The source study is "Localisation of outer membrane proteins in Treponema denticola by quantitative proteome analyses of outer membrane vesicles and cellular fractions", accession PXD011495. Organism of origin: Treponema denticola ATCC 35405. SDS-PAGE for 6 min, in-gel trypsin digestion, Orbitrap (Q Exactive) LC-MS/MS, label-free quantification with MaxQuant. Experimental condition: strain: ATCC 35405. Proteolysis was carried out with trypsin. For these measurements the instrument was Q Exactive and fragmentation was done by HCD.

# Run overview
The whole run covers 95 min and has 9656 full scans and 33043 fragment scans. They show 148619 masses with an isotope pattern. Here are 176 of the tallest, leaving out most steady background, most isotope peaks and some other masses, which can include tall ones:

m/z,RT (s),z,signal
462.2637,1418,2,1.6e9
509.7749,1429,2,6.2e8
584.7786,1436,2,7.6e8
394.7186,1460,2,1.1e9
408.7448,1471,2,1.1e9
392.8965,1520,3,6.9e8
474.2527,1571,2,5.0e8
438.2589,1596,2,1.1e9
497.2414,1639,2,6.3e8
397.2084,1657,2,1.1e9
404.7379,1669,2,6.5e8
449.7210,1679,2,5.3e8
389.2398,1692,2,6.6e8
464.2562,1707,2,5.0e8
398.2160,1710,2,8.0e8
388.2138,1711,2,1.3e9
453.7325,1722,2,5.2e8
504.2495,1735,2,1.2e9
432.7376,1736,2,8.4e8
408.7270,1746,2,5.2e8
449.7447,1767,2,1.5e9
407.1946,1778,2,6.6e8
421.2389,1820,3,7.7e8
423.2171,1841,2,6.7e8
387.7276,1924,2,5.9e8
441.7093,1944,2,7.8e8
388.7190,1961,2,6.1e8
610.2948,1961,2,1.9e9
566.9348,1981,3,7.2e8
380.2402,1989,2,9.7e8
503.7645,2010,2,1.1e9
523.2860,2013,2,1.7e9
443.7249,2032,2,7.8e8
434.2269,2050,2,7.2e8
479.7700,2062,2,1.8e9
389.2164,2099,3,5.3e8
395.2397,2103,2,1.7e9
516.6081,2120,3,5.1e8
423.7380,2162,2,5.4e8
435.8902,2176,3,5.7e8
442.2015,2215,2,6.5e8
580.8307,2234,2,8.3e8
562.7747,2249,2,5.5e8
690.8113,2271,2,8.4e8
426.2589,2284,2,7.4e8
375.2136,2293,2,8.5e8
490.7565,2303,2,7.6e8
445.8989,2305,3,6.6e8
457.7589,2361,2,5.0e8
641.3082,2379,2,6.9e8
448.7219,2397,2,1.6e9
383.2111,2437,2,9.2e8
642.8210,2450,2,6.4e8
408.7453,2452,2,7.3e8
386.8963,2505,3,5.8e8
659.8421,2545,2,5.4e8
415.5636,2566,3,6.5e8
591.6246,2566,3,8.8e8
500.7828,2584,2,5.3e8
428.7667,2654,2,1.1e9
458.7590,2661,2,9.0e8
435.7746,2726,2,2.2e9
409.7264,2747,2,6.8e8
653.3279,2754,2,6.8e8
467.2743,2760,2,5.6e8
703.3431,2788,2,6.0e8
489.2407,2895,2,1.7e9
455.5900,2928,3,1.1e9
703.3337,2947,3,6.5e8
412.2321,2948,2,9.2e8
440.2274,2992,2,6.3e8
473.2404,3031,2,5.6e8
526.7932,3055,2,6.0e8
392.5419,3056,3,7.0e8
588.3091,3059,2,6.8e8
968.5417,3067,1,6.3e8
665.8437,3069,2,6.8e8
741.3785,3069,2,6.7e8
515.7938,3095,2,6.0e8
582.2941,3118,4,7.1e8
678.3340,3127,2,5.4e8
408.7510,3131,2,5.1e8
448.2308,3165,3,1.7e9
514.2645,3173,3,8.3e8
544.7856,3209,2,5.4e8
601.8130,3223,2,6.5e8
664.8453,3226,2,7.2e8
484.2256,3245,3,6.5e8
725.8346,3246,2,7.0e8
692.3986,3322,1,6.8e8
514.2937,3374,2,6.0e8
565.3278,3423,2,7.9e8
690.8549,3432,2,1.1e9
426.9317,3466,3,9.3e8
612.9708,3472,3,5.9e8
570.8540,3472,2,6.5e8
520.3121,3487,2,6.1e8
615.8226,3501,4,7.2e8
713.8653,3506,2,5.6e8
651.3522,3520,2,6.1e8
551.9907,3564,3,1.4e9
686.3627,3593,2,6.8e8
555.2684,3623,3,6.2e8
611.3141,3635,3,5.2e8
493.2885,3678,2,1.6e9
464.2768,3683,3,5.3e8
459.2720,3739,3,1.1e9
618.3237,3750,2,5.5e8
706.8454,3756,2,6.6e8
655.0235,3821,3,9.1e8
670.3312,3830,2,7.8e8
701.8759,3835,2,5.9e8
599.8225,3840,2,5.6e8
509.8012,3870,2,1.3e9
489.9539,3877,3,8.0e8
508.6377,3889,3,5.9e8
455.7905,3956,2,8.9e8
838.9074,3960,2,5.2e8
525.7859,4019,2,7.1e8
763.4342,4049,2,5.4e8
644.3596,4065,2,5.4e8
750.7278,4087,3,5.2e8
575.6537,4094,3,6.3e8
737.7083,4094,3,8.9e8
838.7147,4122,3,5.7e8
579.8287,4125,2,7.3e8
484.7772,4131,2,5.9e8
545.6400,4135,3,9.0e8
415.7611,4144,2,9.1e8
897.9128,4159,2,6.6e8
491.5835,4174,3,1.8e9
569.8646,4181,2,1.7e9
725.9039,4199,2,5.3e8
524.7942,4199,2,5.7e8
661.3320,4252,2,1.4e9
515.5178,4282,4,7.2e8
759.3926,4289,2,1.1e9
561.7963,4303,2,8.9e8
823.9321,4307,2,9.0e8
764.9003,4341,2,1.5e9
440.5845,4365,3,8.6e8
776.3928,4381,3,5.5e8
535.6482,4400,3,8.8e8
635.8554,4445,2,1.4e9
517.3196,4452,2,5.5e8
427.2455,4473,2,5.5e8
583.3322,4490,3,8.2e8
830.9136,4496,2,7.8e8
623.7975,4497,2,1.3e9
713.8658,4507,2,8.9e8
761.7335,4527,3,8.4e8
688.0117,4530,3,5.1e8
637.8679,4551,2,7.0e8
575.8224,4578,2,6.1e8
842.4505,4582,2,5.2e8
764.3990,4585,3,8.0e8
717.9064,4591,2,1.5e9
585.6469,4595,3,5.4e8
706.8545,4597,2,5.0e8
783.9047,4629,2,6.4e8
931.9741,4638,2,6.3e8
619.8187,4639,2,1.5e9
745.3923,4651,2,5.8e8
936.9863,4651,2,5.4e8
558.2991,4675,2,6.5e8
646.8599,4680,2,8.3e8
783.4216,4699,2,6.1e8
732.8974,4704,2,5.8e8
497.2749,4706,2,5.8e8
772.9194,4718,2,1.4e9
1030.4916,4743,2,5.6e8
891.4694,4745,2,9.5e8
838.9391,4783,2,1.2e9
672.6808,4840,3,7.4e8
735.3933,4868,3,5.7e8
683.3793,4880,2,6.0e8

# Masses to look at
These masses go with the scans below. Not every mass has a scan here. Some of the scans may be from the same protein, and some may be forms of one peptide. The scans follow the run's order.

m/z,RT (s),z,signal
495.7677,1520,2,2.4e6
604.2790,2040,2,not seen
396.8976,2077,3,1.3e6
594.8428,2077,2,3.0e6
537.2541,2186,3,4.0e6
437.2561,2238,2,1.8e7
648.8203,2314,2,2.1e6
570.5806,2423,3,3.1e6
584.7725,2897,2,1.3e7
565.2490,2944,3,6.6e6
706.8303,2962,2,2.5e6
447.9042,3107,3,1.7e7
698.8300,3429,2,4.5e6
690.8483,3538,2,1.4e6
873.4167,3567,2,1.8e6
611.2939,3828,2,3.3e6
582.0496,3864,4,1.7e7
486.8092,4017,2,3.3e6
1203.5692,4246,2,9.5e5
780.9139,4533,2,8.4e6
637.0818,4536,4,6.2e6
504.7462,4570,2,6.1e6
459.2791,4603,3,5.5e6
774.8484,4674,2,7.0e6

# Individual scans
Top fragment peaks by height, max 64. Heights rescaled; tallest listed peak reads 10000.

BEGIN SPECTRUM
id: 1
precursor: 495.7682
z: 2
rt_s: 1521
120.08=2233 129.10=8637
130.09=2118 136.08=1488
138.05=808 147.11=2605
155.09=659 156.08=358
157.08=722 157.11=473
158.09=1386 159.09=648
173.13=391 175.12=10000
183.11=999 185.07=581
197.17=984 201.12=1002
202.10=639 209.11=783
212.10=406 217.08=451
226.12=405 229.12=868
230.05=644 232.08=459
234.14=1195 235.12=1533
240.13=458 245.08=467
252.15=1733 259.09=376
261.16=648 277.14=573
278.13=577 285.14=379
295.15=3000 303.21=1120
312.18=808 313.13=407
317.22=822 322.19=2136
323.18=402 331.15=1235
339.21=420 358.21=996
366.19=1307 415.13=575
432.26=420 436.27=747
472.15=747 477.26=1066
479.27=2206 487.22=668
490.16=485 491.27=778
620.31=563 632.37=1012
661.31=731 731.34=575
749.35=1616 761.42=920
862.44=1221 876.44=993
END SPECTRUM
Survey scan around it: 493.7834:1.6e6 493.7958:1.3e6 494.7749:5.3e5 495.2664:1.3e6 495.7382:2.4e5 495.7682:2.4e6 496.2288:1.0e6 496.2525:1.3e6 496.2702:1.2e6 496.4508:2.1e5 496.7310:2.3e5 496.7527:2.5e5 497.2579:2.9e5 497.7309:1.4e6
Best candidate: LDESLEKR as its M+1 isotope 99%
From: Peptidase, M16 family (TDE_1865, Q73LJ7)
What each peak is: 157.11 = y1-H2O, 158.09 = y1-NH3, 175.12 = y1, 201.12 = a2, 229.12 = b2, 303.21 = y2, 432.26 = y3, 632.37 = y5, 761.42 = y6, 876.44 = y7

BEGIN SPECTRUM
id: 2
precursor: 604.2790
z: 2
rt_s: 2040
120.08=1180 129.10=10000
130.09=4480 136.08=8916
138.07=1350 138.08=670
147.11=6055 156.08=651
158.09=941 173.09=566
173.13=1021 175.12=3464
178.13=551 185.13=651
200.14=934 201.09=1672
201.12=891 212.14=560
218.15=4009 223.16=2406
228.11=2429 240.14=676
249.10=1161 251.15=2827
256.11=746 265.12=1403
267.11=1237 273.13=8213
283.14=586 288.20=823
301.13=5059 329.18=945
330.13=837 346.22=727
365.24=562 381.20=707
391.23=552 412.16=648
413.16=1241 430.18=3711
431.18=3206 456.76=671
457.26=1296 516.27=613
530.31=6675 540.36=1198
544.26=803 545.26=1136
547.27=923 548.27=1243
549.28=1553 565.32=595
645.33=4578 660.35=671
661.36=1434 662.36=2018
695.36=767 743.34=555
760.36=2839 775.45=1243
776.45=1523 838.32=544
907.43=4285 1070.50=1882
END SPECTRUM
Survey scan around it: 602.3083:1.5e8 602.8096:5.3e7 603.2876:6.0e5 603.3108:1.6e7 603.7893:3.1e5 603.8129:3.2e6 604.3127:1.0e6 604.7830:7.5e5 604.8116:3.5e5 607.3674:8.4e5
Best candidate: unassigned

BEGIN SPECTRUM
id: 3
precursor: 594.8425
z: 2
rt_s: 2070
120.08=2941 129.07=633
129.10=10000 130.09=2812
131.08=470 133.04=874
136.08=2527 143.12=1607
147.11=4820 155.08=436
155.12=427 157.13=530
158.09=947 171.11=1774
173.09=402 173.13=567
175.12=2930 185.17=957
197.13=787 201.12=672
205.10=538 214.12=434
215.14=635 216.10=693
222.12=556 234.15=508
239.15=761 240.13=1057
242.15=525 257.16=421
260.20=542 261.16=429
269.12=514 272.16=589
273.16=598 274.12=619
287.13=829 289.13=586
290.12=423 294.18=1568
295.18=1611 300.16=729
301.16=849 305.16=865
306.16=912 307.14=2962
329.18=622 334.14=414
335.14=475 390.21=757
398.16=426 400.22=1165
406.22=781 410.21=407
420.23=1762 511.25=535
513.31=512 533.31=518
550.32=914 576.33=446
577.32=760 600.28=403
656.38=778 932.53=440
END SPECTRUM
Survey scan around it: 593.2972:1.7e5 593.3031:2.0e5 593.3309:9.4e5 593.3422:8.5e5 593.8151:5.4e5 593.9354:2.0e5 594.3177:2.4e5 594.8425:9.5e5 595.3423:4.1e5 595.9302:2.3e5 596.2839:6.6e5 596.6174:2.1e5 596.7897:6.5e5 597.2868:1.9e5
Best candidate: KQASQLILC(cam)K 99%
From: Peptidase, M16 family (TDE_1865, Q73LJ7)
What each peak is: 129.10 = y1-H2O, 130.09 = y1-NH3, 133.04 = imm(C(cam)), 147.11 = y1, 239.15 = b2-H2O, 240.13 = b2-NH3, 257.16 = b2, 269.12 = int(QAS-H2O), 287.13 = int(QAS), 289.13 = y2-H2O, 290.12 = y2-NH3, 307.14 = y2, 329.18 = int(SQL), 400.22 = int(ASQL), 420.23 = y3, 533.31 = y4, 656.38 = b6, 932.53 = y8

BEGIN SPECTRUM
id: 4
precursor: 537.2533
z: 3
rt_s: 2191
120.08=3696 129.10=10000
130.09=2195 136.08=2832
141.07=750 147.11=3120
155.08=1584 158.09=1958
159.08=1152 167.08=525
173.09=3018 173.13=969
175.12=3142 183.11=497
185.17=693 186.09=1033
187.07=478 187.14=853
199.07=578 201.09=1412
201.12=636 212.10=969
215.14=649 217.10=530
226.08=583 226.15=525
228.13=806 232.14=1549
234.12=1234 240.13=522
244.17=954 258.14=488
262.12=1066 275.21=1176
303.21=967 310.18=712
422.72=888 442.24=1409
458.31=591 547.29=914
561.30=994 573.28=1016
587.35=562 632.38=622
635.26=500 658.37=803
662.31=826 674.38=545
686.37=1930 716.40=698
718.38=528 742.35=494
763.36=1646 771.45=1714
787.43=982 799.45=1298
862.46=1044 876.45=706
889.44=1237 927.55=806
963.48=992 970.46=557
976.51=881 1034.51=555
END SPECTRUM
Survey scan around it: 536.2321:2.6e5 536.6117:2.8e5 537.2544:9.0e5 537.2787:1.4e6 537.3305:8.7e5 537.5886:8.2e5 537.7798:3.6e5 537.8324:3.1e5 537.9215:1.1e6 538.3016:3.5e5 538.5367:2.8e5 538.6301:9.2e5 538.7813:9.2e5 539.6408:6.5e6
Best candidate: AENFNASLTDEDRK 99%
From: Peptidase, M16 family (TDE_1865, Q73LJ7)
What each peak is: 120.08 = imm(F), 129.10 = y1-H2O, 130.09 = y1-NH3, 147.11 = y1, 173.09 = a2, 201.09 = b2, 303.21 = y2, 547.29 = y4, 662.31 = y5, 763.36 = y6, 876.45 = y7, 963.48 = y8, 1034.51 = y9

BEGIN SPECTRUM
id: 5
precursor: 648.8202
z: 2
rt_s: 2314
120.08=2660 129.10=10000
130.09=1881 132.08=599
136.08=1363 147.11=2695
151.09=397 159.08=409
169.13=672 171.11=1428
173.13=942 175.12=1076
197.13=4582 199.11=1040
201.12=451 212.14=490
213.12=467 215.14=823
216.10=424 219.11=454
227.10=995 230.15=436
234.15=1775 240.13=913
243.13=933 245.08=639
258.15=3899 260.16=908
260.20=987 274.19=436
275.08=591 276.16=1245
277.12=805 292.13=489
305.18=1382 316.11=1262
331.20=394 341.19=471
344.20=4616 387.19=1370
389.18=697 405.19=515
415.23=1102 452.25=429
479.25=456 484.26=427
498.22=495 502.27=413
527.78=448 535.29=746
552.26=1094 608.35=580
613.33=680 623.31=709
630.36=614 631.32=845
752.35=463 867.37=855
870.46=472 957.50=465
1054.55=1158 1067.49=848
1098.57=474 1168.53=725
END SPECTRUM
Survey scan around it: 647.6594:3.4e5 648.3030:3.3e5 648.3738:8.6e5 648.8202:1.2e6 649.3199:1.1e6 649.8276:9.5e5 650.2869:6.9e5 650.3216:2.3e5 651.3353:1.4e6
Best candidate: KTSIDEAFEEK 99%
From: Conserved domain protein (TDE_2218, Q73KK0)
What each peak is: 120.08 = imm(F), 129.10 = y1-H2O, 130.09 = y1-NH3, 147.11 = y1, 212.14 = b2-H2O, 213.12 = b2-NH3, 230.15 = b2, 258.15 = y2-H2O, 276.16 = y2, 316.11 = int(DEA), 387.19 = y3-H2O, 405.19 = y3, 552.26 = y4, 623.31 = y5, 752.35 = y6, 867.37 = y7, 1067.49 = y9, 1168.53 = y10
Further peaks fit a co-eluting peptide: NEPSGSLHGIMR/2 at m/z 649.32, with 175.12 = y1, 613.33 = y5, 870.46 = y8, 957.50 = y9, 1054.55 = y10

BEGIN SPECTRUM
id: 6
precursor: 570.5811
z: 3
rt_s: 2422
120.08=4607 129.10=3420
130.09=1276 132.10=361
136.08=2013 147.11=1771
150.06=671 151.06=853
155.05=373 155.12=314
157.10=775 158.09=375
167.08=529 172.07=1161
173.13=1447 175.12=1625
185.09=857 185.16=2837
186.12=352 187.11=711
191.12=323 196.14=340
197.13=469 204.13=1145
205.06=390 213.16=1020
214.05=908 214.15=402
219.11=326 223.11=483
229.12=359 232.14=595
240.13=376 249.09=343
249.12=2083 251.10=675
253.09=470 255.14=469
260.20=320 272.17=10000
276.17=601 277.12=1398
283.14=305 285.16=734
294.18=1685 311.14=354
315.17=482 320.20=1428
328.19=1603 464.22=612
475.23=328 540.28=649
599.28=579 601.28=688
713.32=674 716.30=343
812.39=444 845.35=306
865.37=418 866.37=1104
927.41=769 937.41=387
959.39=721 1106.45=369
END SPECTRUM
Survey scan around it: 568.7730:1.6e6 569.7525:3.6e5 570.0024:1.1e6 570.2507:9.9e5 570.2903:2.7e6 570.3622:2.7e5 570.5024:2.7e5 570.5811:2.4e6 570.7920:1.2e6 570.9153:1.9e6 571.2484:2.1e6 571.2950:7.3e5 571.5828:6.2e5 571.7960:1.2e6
Best candidate: TM(ox)GNLAFNEDHMEGK 99%
From: Conserved domain protein (TDE_2218, Q73KK0)
What each peak is: 120.08 = imm(F), 129.10 = y1-H2O, 130.09 = y1-NH3, 147.11 = y1, 185.09 = b2-CH4SO, 186.12 = y2-H2O, 187.11 = y2-NH3, 204.13 = y2, 249.09 = b2, 285.16 = int(GNL), 315.17 = y3-H2O, 464.22 = y4, 601.28 = y5, 716.30 = y6, 845.35 = y7, 959.39 = y8, 1106.45 = y9

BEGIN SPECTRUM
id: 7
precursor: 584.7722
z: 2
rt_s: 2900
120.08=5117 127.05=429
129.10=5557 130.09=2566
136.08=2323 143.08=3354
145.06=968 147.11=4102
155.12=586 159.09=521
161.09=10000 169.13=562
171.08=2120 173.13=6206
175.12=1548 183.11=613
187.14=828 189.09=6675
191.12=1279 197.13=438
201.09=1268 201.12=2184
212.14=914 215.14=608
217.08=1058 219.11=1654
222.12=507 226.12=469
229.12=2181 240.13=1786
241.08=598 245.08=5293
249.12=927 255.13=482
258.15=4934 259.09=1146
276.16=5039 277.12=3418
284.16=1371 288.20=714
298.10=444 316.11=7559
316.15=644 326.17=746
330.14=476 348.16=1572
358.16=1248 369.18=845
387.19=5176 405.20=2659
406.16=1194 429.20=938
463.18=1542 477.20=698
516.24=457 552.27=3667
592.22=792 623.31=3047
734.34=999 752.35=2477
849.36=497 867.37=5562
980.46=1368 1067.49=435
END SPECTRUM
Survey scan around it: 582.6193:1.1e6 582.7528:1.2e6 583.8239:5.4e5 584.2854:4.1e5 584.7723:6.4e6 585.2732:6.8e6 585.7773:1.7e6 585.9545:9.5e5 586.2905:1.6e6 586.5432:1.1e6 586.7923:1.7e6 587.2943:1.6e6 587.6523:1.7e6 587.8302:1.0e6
Relative to scan 5, this peptide measures about 128.10 Da lighter. Shared peaks include that scan's y1, y2, y3, y4, y5, y6, y7 and y9.
Best candidate: TSIDEAFEEK 99%
From: Conserved domain protein (TDE_2218, Q73KK0)
What each peak is: 120.08 = imm(F), 129.10 = y1-H2O, 130.09 = y1-NH3, 147.11 = y1, 161.09 = a2, 171.08 = b2-H2O, 173.13 = int(SI-CO), 183.11 = int(SI-H2O), 189.09 = b2, 191.12 = int(AF-CO), 201.09 = int(EA), 201.12 = int(SI), 217.08 = int(DE-CO), 219.11 = int(AF), 229.12 = int(ID), 241.08 = int(EE-H2O), 245.08 = int(DE), 249.12 = int(FE-CO), 258.15 = y2-H2O, 259.09 = int(EE), 276.16 = y2, 277.12 = int(FE), 284.16 = b3-H2O, 298.10 = int(DEA-H2O), 316.11 = int(DEA), 316.15 = int(SID), 330.14 = int(EAF-H2O), 348.16 = int(EAF), 358.16 = int(IDE), 387.19 = y3-H2O, 405.20 = y3, 406.16 = int(FEE), 429.20 = int(IDEA), 463.18 = int(DEAF), 477.20 = int(EAFE), 552.27 = y4, 623.31 = y5, 734.34 = y6-H2O, 752.35 = y6, 849.36 = y7-H2O, 867.37 = y7, 980.46 = y8, 1067.49 = y9

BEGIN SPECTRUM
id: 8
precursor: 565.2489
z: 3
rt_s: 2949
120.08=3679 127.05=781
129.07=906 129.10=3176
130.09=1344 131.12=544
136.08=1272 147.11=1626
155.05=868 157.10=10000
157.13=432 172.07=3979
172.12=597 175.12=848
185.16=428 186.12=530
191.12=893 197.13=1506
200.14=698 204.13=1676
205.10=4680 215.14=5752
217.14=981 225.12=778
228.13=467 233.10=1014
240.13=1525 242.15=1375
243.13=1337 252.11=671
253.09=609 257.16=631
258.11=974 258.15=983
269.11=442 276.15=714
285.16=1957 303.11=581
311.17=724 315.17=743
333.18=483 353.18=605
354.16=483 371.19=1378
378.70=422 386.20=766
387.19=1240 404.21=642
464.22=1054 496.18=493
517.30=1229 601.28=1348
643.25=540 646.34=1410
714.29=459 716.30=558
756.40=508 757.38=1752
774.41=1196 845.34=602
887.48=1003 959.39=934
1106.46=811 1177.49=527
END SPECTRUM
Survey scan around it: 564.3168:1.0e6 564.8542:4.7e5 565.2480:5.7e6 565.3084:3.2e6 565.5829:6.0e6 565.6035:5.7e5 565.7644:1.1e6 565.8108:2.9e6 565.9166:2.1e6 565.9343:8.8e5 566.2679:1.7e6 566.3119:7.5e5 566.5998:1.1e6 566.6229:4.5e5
Relative to scan 6, the neutral mass is about 16.00 Da lighter. Recurring here: that scan's y1, y2, y4, y5, y6, y7, y8 and y9. Moved by the same mass: scan 6's b2 to 233.10.
Best candidate: TMGNLAFNEDHMEGK 99%
From: Conserved domain protein (TDE_2218, Q73KK0)
What each peak is: 120.08 = imm(F), 129.10 = y1-H2O, 130.09 = y1-NH3, 147.11 = y1, 186.12 = y2-H2O, 204.13 = y2, 205.10 = a2, 233.10 = b2, 285.16 = int(GNL), 303.11 = int(MGN), 315.17 = y3-H2O, 333.18 = y3, 464.22 = y4, 496.18 = int(NEDH), 601.28 = y5, 716.30 = y6, 845.34 = y7, 959.39 = y8, 1106.46 = y9, 1177.49 = y10

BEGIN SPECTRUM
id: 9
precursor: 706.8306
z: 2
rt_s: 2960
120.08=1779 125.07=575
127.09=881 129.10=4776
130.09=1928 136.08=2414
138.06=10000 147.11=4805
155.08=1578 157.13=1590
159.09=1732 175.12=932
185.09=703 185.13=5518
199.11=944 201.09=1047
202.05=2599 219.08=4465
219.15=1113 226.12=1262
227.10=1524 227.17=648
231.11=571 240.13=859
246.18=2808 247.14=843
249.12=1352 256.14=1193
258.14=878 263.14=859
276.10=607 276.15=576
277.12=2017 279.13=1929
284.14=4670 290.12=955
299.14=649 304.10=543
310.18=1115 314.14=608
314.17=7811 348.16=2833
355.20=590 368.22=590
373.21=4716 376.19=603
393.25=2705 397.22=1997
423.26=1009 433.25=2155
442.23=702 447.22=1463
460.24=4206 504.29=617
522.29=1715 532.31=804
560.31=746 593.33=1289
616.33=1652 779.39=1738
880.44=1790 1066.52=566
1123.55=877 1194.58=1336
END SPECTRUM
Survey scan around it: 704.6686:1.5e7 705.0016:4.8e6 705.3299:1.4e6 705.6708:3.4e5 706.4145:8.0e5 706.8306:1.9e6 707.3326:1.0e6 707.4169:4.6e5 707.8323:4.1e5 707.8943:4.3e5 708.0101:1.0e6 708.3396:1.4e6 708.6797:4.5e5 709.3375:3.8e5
Best candidate: AM(ox)AGWTYGVSPEK 99%
From: Peptidase, M16 family (TDE_1865, Q73LJ7)
What each peak is: 129.10 = y1-H2O, 130.09 = y1-NH3, 136.08 = imm(Y), 147.11 = y1, 155.08 = b2-CH4SO, 159.09 = imm(W), 219.08 = b2, 226.12 = b3-CH4SO, 258.14 = y2-H2O, 276.10 = int(M(ox)AG), 276.15 = y2, 290.12 = b3, 314.14 = int(SPE), 355.20 = y3-H2O, 373.21 = y3, 442.23 = y4-H2O, 460.24 = y4, 616.33 = y6, 779.39 = y7, 880.44 = y8, 1066.52 = y9, 1123.55 = y10, 1194.58 = y11

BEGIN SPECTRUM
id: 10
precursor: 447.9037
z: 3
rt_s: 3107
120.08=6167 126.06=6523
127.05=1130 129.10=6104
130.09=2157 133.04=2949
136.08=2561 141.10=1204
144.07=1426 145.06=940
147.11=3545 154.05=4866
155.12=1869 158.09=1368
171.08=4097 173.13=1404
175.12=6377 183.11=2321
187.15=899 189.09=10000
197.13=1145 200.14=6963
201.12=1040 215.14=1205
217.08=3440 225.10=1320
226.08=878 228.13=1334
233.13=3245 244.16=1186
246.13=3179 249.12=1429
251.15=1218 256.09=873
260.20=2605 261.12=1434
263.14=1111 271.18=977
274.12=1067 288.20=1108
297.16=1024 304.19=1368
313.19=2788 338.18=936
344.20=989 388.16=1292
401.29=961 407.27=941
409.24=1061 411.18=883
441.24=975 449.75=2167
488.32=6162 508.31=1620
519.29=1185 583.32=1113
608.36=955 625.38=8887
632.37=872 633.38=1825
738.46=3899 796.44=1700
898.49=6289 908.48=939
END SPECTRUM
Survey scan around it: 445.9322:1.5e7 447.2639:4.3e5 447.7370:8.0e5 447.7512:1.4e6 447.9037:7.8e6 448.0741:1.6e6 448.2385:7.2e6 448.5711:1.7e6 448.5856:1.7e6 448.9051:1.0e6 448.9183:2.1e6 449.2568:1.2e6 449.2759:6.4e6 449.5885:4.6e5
Best candidate: SENIC(cam)IHSIIR 99%
From: Conserved domain protein (TDE_2218, Q73KK0)
What each peak is: 133.04 = imm(C(cam)), 158.09 = y1-NH3, 175.12 = y1, 189.09 = a2, 217.08 = b2, 271.18 = y2-NH3, 288.20 = y2, 304.19 = y5-H2O²⁺, 313.19 = y5²⁺, 338.18 = int(IHS), 388.16 = int(NIC(cam)), 401.29 = y3, 411.18 = int(C(cam)IH), 441.24 = y7-NH3²⁺, 449.75 = y7²⁺, 488.32 = y4, 625.38 = y5, 738.46 = y6, 898.49 = y7

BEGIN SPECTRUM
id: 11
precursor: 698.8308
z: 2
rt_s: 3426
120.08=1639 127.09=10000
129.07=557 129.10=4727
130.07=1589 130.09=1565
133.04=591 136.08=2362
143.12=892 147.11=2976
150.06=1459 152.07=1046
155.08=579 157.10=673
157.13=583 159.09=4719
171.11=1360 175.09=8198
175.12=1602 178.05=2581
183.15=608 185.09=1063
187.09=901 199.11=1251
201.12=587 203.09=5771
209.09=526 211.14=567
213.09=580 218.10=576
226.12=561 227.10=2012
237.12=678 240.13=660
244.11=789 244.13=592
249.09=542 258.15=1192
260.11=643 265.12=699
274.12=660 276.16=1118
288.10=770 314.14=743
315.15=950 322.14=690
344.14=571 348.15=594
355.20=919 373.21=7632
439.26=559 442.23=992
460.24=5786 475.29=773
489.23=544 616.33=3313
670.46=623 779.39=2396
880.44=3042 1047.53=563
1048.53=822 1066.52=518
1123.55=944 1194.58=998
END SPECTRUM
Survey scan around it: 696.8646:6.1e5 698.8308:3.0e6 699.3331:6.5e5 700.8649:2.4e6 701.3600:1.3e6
Against scan 9, the neutral mass is about 16.00 Da lighter. Shared peaks include scan 9's y3, y4, y6, y7, y8, y9, y10 and y11. Moved by the same mass: scan 9's b2 to 203.09, b3 to 274.12.
Best candidate: AMAGWTYGVSPEK 99%
From: Peptidase, M16 family (TDE_1865, Q73LJ7)
What each peak is: 129.07 = int(AG), 129.10 = y1-H2O, 130.09 = y1-NH3, 136.08 = imm(Y), 147.11 = y1, 157.10 = int(GV), 159.09 = imm(W), 175.09 = a2, 185.09 = int(SP), 199.11 = int(PE-CO), 203.09 = b2, 209.09 = int(PE-H2O), 226.12 = int(GVS-H2O), 227.10 = int(PE), 237.12 = int(TY-CO), 244.11 = int(GW), 244.13 = int(GVS), 258.15 = y2-H2O, 260.11 = int(MAG), 265.12 = int(TY), 274.12 = b3, 276.16 = y2, 314.14 = int(SPE), 315.15 = int(AGW), 322.14 = int(TYG), 355.20 = y3-H2O, 373.21 = y3, 442.23 = y4-H2O, 460.24 = y4, 616.33 = y6, 779.39 = y7, 880.44 = y8, 1066.52 = y9, 1123.55 = y10, 1194.58 = y11

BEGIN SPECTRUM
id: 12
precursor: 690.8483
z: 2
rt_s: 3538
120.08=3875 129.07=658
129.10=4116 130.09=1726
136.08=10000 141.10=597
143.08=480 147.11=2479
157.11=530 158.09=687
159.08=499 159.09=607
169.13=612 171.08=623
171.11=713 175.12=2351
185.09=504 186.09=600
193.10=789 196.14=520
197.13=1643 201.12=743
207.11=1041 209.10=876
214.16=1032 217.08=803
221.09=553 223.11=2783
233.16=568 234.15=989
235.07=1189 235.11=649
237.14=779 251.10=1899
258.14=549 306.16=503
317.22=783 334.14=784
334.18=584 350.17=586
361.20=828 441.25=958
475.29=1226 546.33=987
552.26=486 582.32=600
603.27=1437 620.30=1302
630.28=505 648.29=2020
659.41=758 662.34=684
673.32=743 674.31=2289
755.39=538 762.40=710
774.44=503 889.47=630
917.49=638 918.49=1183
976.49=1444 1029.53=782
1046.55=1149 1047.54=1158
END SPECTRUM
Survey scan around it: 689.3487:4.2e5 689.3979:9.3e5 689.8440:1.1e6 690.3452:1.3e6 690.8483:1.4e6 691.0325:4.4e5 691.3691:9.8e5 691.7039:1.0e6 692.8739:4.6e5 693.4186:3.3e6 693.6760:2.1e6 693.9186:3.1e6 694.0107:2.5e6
Best candidate: LGYASDDLAGTGLK 90%
From: Major outer sheath protein (TDE_0405, F7IWF6)
What each peak is: 129.10 = y1-H2O, 130.09 = y1-NH3, 136.08 = imm(Y), 147.11 = y1, 171.11 = b2, 317.22 = y3, 334.18 = b3, 475.29 = y5, 546.33 = y6, 659.41 = y7, 774.44 = y8, 889.47 = y9, 976.49 = y10, 1029.53 = y11-H2O, 1047.54 = y11

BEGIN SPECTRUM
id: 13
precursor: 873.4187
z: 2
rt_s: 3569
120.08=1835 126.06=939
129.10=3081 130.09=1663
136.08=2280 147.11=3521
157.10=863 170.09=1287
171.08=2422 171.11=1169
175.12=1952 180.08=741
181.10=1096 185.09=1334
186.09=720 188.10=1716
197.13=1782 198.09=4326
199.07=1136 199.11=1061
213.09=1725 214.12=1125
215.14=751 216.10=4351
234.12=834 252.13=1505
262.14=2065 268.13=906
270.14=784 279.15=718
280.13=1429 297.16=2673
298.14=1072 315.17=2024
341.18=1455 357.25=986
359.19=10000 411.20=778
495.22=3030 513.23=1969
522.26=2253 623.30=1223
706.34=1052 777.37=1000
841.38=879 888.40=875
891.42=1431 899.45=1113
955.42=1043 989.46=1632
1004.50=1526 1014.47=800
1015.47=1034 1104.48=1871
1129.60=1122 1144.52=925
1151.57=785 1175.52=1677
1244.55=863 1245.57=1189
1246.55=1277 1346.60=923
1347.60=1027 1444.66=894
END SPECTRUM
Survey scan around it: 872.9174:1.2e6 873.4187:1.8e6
Best candidate: QSVNTFLNAM(ox)TYPDK as its M+1 isotope 99%
From: Peptidase, M16 family (TDE_1865, Q73LJ7)
What each peak is: 120.08 = imm(F), 129.10 = y1-H2O, 130.09 = y1-NH3, 136.08 = imm(Y), 147.11 = y1, 185.09 = int(PD-CO), 186.09 = int(NA), 188.10 = a2, 198.09 = b2-H2O, 199.07 = b2-NH3, 213.09 = int(PD), 214.12 = int(VN), 216.10 = b2, 262.14 = y2, 297.16 = b3-H2O, 298.14 = b3-NH3, 315.17 = b3, 341.18 = y3-H2O, 359.19 = y3, 411.20 = b4-H2O, 513.23 = b5-NH3, 522.26 = y4, 623.30 = y5, 706.34 = y6-CH4SO, 777.37 = y7-CH4SO, 841.38 = y7, 891.42 = y8-CH4SO, 955.42 = y8, 1004.50 = y9-CH4SO, 1151.57 = y10-CH4SO

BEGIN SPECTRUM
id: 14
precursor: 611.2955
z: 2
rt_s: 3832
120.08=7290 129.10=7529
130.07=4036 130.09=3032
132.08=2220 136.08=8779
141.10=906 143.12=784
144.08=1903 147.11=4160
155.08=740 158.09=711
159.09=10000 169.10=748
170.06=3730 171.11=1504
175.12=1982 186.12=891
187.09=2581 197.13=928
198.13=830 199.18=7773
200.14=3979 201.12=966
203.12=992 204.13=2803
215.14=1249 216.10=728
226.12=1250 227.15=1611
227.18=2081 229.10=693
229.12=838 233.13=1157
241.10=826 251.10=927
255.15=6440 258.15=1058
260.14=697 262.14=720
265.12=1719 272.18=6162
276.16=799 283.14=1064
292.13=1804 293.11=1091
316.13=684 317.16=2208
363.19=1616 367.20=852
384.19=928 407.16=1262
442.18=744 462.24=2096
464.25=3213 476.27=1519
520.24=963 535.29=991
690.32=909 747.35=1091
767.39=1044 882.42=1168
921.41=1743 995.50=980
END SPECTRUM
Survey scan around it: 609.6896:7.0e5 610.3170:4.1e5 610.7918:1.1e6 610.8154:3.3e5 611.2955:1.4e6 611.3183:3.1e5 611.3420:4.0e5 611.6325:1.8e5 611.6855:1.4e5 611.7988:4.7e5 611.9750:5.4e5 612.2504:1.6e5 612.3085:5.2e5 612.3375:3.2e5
Best candidate: WLSSGPMWEK as its M+1 isotope 95%
From: Peptidase, M16 family (TDE_1865, Q73LJ7)
What each peak is: 129.10 = y1-H2O, 130.09 = y1-NH3, 147.11 = y1, 159.09 = imm(W), 258.15 = y2-H2O, 272.18 = a2, 276.16 = y2, 462.24 = y3, 690.32 = y5, 747.35 = y6, 921.41 = y8

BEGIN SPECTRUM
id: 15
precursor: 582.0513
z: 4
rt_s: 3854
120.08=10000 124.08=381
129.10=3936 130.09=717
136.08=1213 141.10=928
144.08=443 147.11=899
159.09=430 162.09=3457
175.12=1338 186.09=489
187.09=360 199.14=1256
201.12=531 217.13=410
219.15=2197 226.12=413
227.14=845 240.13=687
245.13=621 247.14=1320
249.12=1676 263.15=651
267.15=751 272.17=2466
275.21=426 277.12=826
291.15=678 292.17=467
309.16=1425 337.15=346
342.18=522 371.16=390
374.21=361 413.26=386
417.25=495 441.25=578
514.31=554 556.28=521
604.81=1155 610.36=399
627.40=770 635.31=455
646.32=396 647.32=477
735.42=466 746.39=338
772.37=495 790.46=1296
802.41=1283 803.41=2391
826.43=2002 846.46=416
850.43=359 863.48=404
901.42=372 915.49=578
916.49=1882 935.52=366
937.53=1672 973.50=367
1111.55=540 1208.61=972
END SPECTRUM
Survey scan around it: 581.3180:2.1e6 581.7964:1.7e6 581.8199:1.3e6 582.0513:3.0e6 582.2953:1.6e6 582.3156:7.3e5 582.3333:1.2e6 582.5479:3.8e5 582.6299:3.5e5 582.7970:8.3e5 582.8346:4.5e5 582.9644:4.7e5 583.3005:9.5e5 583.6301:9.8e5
Best candidate: FEAAEKPPFVPPIEHYAEPR as its M+1 isotope 90%
From: Peptidase, M16 family (TDE_1865, Q73LJ7)
What each peak is: 120.08 = imm(F), 136.08 = imm(Y), 175.12 = y1, 249.12 = a2, 272.17 = y2, 277.12 = b2, 309.16 = y5-H2O²⁺, 342.18 = int(PPF), 441.25 = int(PPFV), 556.28 = y9²⁺, 604.81 = y10²⁺, 635.31 = y5, 772.37 = y6, 901.42 = y7, 1111.55 = y9, 1208.61 = y10

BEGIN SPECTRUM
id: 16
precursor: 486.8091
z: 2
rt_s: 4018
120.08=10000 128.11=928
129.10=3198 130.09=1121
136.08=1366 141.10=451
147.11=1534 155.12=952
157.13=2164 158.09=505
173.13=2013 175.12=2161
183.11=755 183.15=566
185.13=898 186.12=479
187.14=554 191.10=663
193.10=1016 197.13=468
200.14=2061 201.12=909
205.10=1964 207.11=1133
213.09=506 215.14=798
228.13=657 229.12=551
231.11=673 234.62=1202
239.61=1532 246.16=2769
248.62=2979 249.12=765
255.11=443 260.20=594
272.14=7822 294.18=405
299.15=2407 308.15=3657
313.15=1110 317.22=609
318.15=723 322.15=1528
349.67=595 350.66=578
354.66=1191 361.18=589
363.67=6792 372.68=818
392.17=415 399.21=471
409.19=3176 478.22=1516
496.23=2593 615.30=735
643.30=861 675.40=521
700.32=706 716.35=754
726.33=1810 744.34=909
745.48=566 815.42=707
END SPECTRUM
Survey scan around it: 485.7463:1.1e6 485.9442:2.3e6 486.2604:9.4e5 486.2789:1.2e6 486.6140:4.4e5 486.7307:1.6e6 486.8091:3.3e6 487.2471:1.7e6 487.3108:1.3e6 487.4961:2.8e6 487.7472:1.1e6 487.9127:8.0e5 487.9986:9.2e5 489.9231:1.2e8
Best candidate: NITLTIGIK 90%
From: Peptidase, M16 family (TDE_1865, Q73LJ7)
What each peak is: 129.10 = y1-H2O, 130.09 = y1-NH3, 147.11 = y1, 200.14 = a2, 228.13 = b2, 260.20 = y2, 317.22 = y3, 745.48 = y7

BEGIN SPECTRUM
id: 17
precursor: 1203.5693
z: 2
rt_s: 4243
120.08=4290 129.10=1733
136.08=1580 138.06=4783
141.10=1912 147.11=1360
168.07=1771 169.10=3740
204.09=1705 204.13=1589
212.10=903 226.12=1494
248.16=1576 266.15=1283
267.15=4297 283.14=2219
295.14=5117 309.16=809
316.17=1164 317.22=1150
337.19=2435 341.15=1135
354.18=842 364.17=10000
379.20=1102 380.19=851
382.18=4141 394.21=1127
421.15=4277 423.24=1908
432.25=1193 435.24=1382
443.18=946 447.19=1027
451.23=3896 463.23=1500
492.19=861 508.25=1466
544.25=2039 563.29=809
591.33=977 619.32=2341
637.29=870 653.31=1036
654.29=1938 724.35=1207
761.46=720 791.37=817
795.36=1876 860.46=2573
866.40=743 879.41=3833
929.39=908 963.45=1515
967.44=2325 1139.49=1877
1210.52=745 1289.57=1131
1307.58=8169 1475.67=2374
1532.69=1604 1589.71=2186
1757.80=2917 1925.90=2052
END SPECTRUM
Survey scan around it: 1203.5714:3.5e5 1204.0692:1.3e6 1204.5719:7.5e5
Best candidate: FFSVPAPAGGPAPAGDTASAEEMTK 99%
From: Peptidase, M16 family (TDE_1865, Q73LJ7)
What each peak is: 120.08 = imm(F), 129.10 = y1-H2O, 141.10 = int(PA-CO), 147.11 = y1, 169.10 = int(PA), 212.10 = int(GGP), 226.12 = int(PAG), 248.16 = y2, 266.15 = int(PAP), 267.15 = a2, 283.14 = int(PAGG), 295.14 = b2, 337.19 = int(PAPA), 341.15 = int(PAGD), 354.18 = a3, 364.17 = b3-H2O, 379.20 = y3, 380.19 = int(PAGGP), 382.18 = b3, 394.21 = int(PAPAG), 451.23 = int(PAPAGG), 463.23 = b4-H2O, 508.25 = y4, 637.29 = y5, 654.29 = y13²⁺, 795.36 = y7, 866.40 = y8, 879.41 = y19²⁺, 963.45 = y21²⁺, 967.44 = y9, 1139.49 = y11, 1210.52 = y12, 1289.57 = y13-H2O, 1307.58 = y13, 1475.67 = y15, 1532.69 = y16, 1589.71 = y17, 1757.80 = y19, 1925.90 = y21

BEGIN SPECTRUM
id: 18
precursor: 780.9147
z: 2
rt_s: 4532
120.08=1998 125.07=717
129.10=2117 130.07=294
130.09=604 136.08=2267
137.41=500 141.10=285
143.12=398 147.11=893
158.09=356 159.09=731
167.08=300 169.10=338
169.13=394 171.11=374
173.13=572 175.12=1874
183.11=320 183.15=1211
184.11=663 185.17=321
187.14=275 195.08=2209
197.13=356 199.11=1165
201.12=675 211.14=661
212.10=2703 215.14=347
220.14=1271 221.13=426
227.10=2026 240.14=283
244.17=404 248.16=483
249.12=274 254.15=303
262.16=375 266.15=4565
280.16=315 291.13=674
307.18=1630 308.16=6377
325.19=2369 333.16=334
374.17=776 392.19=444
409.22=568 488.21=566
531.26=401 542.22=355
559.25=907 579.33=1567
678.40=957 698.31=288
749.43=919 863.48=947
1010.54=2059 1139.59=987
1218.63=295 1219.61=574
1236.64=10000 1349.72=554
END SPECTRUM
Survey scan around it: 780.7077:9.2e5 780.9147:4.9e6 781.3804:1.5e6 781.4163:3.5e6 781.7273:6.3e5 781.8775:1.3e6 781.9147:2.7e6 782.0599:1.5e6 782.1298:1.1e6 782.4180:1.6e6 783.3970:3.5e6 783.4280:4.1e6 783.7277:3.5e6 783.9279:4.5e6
Best candidate: NPLPEFNAVGIYAR 99%
From: Peptidase, M16 family (TDE_1865, Q73LJ7)
What each peak is: 120.08 = imm(F), 136.08 = imm(Y), 143.12 = int(AV-CO), 158.09 = y1-NH3, 171.11 = int(AV), 175.12 = y1, 183.15 = int(PL-CO), 184.11 = a2, 195.08 = b2-NH3, 199.11 = int(PE-CO), 211.14 = int(PL), 212.10 = b2, 227.10 = int(PE), 307.18 = b3-H2O, 308.16 = b3-NH3, 325.19 = b3, 333.16 = int(FNA), 374.17 = int(PEF), 392.19 = y3-NH3, 409.22 = y3, 488.21 = int(PEFN), 559.25 = int(PEFNA), 579.33 = y5, 678.40 = y6, 749.43 = y7, 863.48 = y8, 1010.54 = y9, 1139.59 = y10, 1218.63 = y11-H2O, 1219.61 = y11-NH3, 1236.64 = y11, 1349.72 = y12

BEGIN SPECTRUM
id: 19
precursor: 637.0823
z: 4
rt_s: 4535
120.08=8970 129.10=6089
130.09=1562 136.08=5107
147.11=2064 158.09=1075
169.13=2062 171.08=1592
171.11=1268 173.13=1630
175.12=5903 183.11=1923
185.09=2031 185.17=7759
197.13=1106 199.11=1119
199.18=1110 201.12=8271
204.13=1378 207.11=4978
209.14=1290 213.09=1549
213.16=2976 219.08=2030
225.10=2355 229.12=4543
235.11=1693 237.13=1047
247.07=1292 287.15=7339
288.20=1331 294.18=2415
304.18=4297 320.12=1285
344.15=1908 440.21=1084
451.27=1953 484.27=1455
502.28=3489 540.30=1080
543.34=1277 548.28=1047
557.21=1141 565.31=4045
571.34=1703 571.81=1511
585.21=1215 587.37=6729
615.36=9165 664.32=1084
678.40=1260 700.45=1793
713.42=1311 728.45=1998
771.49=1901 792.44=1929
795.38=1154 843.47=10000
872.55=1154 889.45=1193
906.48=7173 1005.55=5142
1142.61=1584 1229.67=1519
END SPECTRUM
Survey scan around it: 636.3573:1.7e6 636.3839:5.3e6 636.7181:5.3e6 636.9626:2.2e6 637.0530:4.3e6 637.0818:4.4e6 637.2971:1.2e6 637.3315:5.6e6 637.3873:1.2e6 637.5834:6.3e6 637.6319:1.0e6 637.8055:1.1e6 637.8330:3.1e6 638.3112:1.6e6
Best candidate: FRPTLLDIDMNSHVNNLNYLR 99%
From: Conserved domain protein (TDE_2218, Q73KK0)
What each peak is: 120.08 = imm(F), 136.08 = imm(Y), 158.09 = y1-NH3, 171.11 = int(PT-CO), 175.12 = y1, 199.11 = int(PT), 201.12 = int(LD-CO), 209.14 = int(HV-CO), 219.08 = int(DM-CO), 225.10 = int(SH), 229.12 = int(LD), 237.13 = int(HV), 247.07 = int(DM), 287.15 = b2-NH3, 288.20 = y2, 304.18 = b2, 344.15 = int(DID), 451.27 = y3, 484.27 = b4-H2O, 502.28 = b4, 540.30 = int(PTLLD), 548.28 = y4-NH3, 565.31 = y4, 571.81 = y9²⁺, 587.37 = a5, 615.36 = b5, 678.40 = y5, 700.45 = a6, 728.45 = b6, 792.44 = y6, 795.38 = y13²⁺, 843.47 = b7, 889.45 = y7-NH3, 906.48 = y7, 1005.55 = y8, 1142.61 = y9

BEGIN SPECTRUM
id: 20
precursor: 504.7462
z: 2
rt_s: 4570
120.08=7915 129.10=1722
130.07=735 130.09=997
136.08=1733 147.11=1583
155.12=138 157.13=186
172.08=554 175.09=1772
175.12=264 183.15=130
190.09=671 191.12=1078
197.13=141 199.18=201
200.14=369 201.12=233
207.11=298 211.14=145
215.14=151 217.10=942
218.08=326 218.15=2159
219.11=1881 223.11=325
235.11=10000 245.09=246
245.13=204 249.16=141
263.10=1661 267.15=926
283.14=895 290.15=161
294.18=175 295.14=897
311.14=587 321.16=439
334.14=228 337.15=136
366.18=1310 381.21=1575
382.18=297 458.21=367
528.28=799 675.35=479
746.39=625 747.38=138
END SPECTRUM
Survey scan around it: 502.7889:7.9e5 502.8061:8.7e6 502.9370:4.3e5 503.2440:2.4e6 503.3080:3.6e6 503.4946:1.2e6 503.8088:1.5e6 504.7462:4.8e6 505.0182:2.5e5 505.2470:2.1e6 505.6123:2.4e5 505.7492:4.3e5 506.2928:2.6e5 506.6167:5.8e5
Best candidate: DFAFFYAK 99%
From: Conserved domain protein (TDE_2218, Q73KK0)
What each peak is: 120.08 = imm(F), 129.10 = y1-H2O, 130.09 = y1-NH3, 136.08 = imm(Y), 147.11 = y1, 191.12 = int(FA-CO), 200.14 = y2-H2O, 201.12 = y2-NH3, 218.15 = y2, 219.11 = int(FA), 235.11 = a2, 245.09 = b2-H2O, 263.10 = b2, 267.15 = int(FF-CO), 283.14 = int(FY-CO), 295.14 = int(FF), 311.14 = int(FY), 334.14 = b3, 366.18 = int(FAF), 381.21 = y3, 382.18 = int(FYA), 458.21 = int(FFY), 528.28 = y4, 675.35 = y5, 746.39 = y6

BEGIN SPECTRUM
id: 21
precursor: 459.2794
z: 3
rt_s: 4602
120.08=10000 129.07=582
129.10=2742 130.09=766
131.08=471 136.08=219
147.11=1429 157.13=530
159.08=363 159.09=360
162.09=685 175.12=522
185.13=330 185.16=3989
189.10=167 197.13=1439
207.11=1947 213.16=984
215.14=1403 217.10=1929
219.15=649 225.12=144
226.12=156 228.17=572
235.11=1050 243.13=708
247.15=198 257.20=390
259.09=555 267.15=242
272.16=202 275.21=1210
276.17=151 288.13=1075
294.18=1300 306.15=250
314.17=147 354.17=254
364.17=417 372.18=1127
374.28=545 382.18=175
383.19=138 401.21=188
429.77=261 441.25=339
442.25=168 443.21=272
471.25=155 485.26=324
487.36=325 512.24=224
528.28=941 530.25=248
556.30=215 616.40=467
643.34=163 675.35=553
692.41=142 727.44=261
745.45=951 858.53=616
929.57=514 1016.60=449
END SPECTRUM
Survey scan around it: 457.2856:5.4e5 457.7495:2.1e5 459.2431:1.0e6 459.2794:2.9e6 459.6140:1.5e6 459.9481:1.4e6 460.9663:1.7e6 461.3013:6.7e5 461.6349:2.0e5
Best candidate: LVFSALEELVKK 99%
From: Peptidase, M16 family (TDE_1865, Q73LJ7)
What each peak is: 120.08 = imm(F), 129.10 = y1-H2O, 130.09 = y1-NH3, 131.08 = int(SA-CO), 147.11 = y1, 157.13 = int(AL-CO), 159.08 = int(SA), 185.13 = int(AL), 185.16 = a2, 207.11 = int(FS-CO), 213.16 = b2, 215.14 = int(LE-CO), 217.10 = int(FS-H2O), 219.15 = int(VF-CO), 225.12 = int(LE-H2O), 228.17 = int(VK), 235.11 = int(FS), 243.13 = int(LE), 247.15 = int(VF), 257.20 = y2-H2O, 259.09 = int(EE), 272.16 = int(SAL), 275.21 = y2, 288.13 = int(FSA-H2O), 306.15 = int(FSA), 314.17 = int(ALE), 354.17 = int(LEE-H2O), 372.18 = int(LEE), 374.28 = y3, 429.77 = y7²⁺, 471.25 = int(EELV), 485.26 = int(LEEL), 487.36 = y4, 616.40 = y5, 727.44 = y6-H2O, 745.45 = y6, 858.53 = y7, 929.57 = y8, 1016.60 = y9

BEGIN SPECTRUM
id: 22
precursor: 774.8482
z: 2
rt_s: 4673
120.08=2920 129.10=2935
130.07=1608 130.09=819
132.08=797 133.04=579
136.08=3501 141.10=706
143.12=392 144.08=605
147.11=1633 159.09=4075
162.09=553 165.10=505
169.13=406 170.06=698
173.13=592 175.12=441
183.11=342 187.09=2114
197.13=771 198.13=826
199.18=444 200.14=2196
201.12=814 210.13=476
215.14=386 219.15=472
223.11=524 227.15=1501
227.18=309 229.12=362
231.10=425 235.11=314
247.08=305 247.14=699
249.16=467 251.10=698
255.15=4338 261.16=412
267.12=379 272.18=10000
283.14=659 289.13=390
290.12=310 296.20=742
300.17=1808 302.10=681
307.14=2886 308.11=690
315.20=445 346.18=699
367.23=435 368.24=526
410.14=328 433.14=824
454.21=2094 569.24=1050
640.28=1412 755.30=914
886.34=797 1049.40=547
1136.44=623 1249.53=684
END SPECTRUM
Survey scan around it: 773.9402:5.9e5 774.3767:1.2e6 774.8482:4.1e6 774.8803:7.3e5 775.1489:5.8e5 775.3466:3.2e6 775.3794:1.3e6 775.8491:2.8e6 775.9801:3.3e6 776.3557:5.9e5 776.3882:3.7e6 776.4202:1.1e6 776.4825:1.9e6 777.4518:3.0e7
Best candidate: WILSYMDADFC(cam)K 99%
From: Conserved domain protein (TDE_2218, Q73KK0)
What each peak is: 120.08 = imm(F), 129.10 = y1-H2O, 130.09 = y1-NH3, 133.04 = imm(C(cam)), 136.08 = imm(Y), 147.11 = y1, 159.09 = imm(W), 173.13 = int(LS-CO), 183.11 = int(LS-H2O), 199.18 = int(IL-CO), 201.12 = int(LS), 223.11 = int(SY-CO), 227.18 = int(IL), 247.08 = int(MD), 251.10 = int(SY), 272.18 = a2, 289.13 = y2-H2O, 290.12 = y2-NH3, 300.17 = b2, 302.10 = int(DAD), 307.14 = y2, 308.11 = int(FC(cam)), 410.14 = int(YMD), 433.14 = int(MDAD), 454.21 = y3, 569.24 = y4, 640.28 = y5, 755.30 = y6, 886.34 = y7, 1049.40 = y8, 1136.44 = y9, 1249.53 = y10

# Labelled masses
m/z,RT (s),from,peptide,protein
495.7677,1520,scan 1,LDESLEKR as its M+1 isotope,"Peptidase, M16 family (Q73LJ7)"
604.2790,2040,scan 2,unassigned,-
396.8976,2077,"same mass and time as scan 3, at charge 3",KQASQLILC(cam)K,"Peptidase, M16 family (Q73LJ7)"
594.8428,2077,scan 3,KQASQLILC(cam)K,"Peptidase, M16 family (Q73LJ7)"
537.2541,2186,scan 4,AENFNASLTDEDRK,"Peptidase, M16 family (Q73LJ7)"
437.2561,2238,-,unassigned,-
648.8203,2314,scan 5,KTSIDEAFEEK,Conserved domain protein (Q73KK0)
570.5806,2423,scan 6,TM(ox)GNLAFNEDHMEGK,Conserved domain protein (Q73KK0)
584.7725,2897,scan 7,TSIDEAFEEK,Conserved domain protein (Q73KK0)
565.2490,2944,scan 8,TMGNLAFNEDHMEGK,Conserved domain protein (Q73KK0)
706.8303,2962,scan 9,AM(ox)AGWTYGVSPEK,"Peptidase, M16 family (Q73LJ7)"
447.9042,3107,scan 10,SENIC(cam)IHSIIR,Conserved domain protein (Q73KK0)
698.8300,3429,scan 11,AMAGWTYGVSPEK,"Peptidase, M16 family (Q73LJ7)"
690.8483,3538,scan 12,LGYASDDLAGTGLK,Major outer sheath protein (F7IWF6)
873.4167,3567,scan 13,QSVNTFLNAM(ox)TYPDK as its M+1 isotope,"Peptidase, M16 family (Q73LJ7)"
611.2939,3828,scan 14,WLSSGPMWEK as its M+1 isotope,"Peptidase, M16 family (Q73LJ7)"
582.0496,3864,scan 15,FEAAEKPPFVPPIEHYAEPR as its M+1 isotope,"Peptidase, M16 family (Q73LJ7)"
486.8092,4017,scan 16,NITLTIGIK,"Peptidase, M16 family (Q73LJ7)"
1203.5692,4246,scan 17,FFSVPAPAGGPAPAGDTASAEEMTK,"Peptidase, M16 family (Q73LJ7)"
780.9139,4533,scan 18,NPLPEFNAVGIYAR,"Peptidase, M16 family (Q73LJ7)"
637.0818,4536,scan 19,FRPTLLDIDMNSHVNNLNYLR,Conserved domain protein (Q73KK0)
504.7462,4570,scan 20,DFAFFYAK,Conserved domain protein (Q73KK0)
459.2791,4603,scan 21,LVFSALEELVKK,"Peptidase, M16 family (Q73LJ7)"
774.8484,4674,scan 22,WILSYMDADFC(cam)K,Conserved domain protein (Q73KK0)

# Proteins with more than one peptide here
- Scans 1, 3, 4, 9, 11, 13, 14, 15, 16, 17, 18 and 21: 11 peptides of Peptidase, M16 family (TDE_1865, Q73LJ7). These scans cover residues 14-27, 88-102, 243-287, 348-356, 369-380, 416-428, 479-500 and 847-866 of its 1017 residues.
- Scans 5, 6, 7, 8, 10, 19, 20 and 22: 7 peptides of Conserved domain protein (TDE_2218, Q73KK0). These scans cover residues 102-109, 113-123, 171-185, 202-234 and 262-272 of its 300 residues.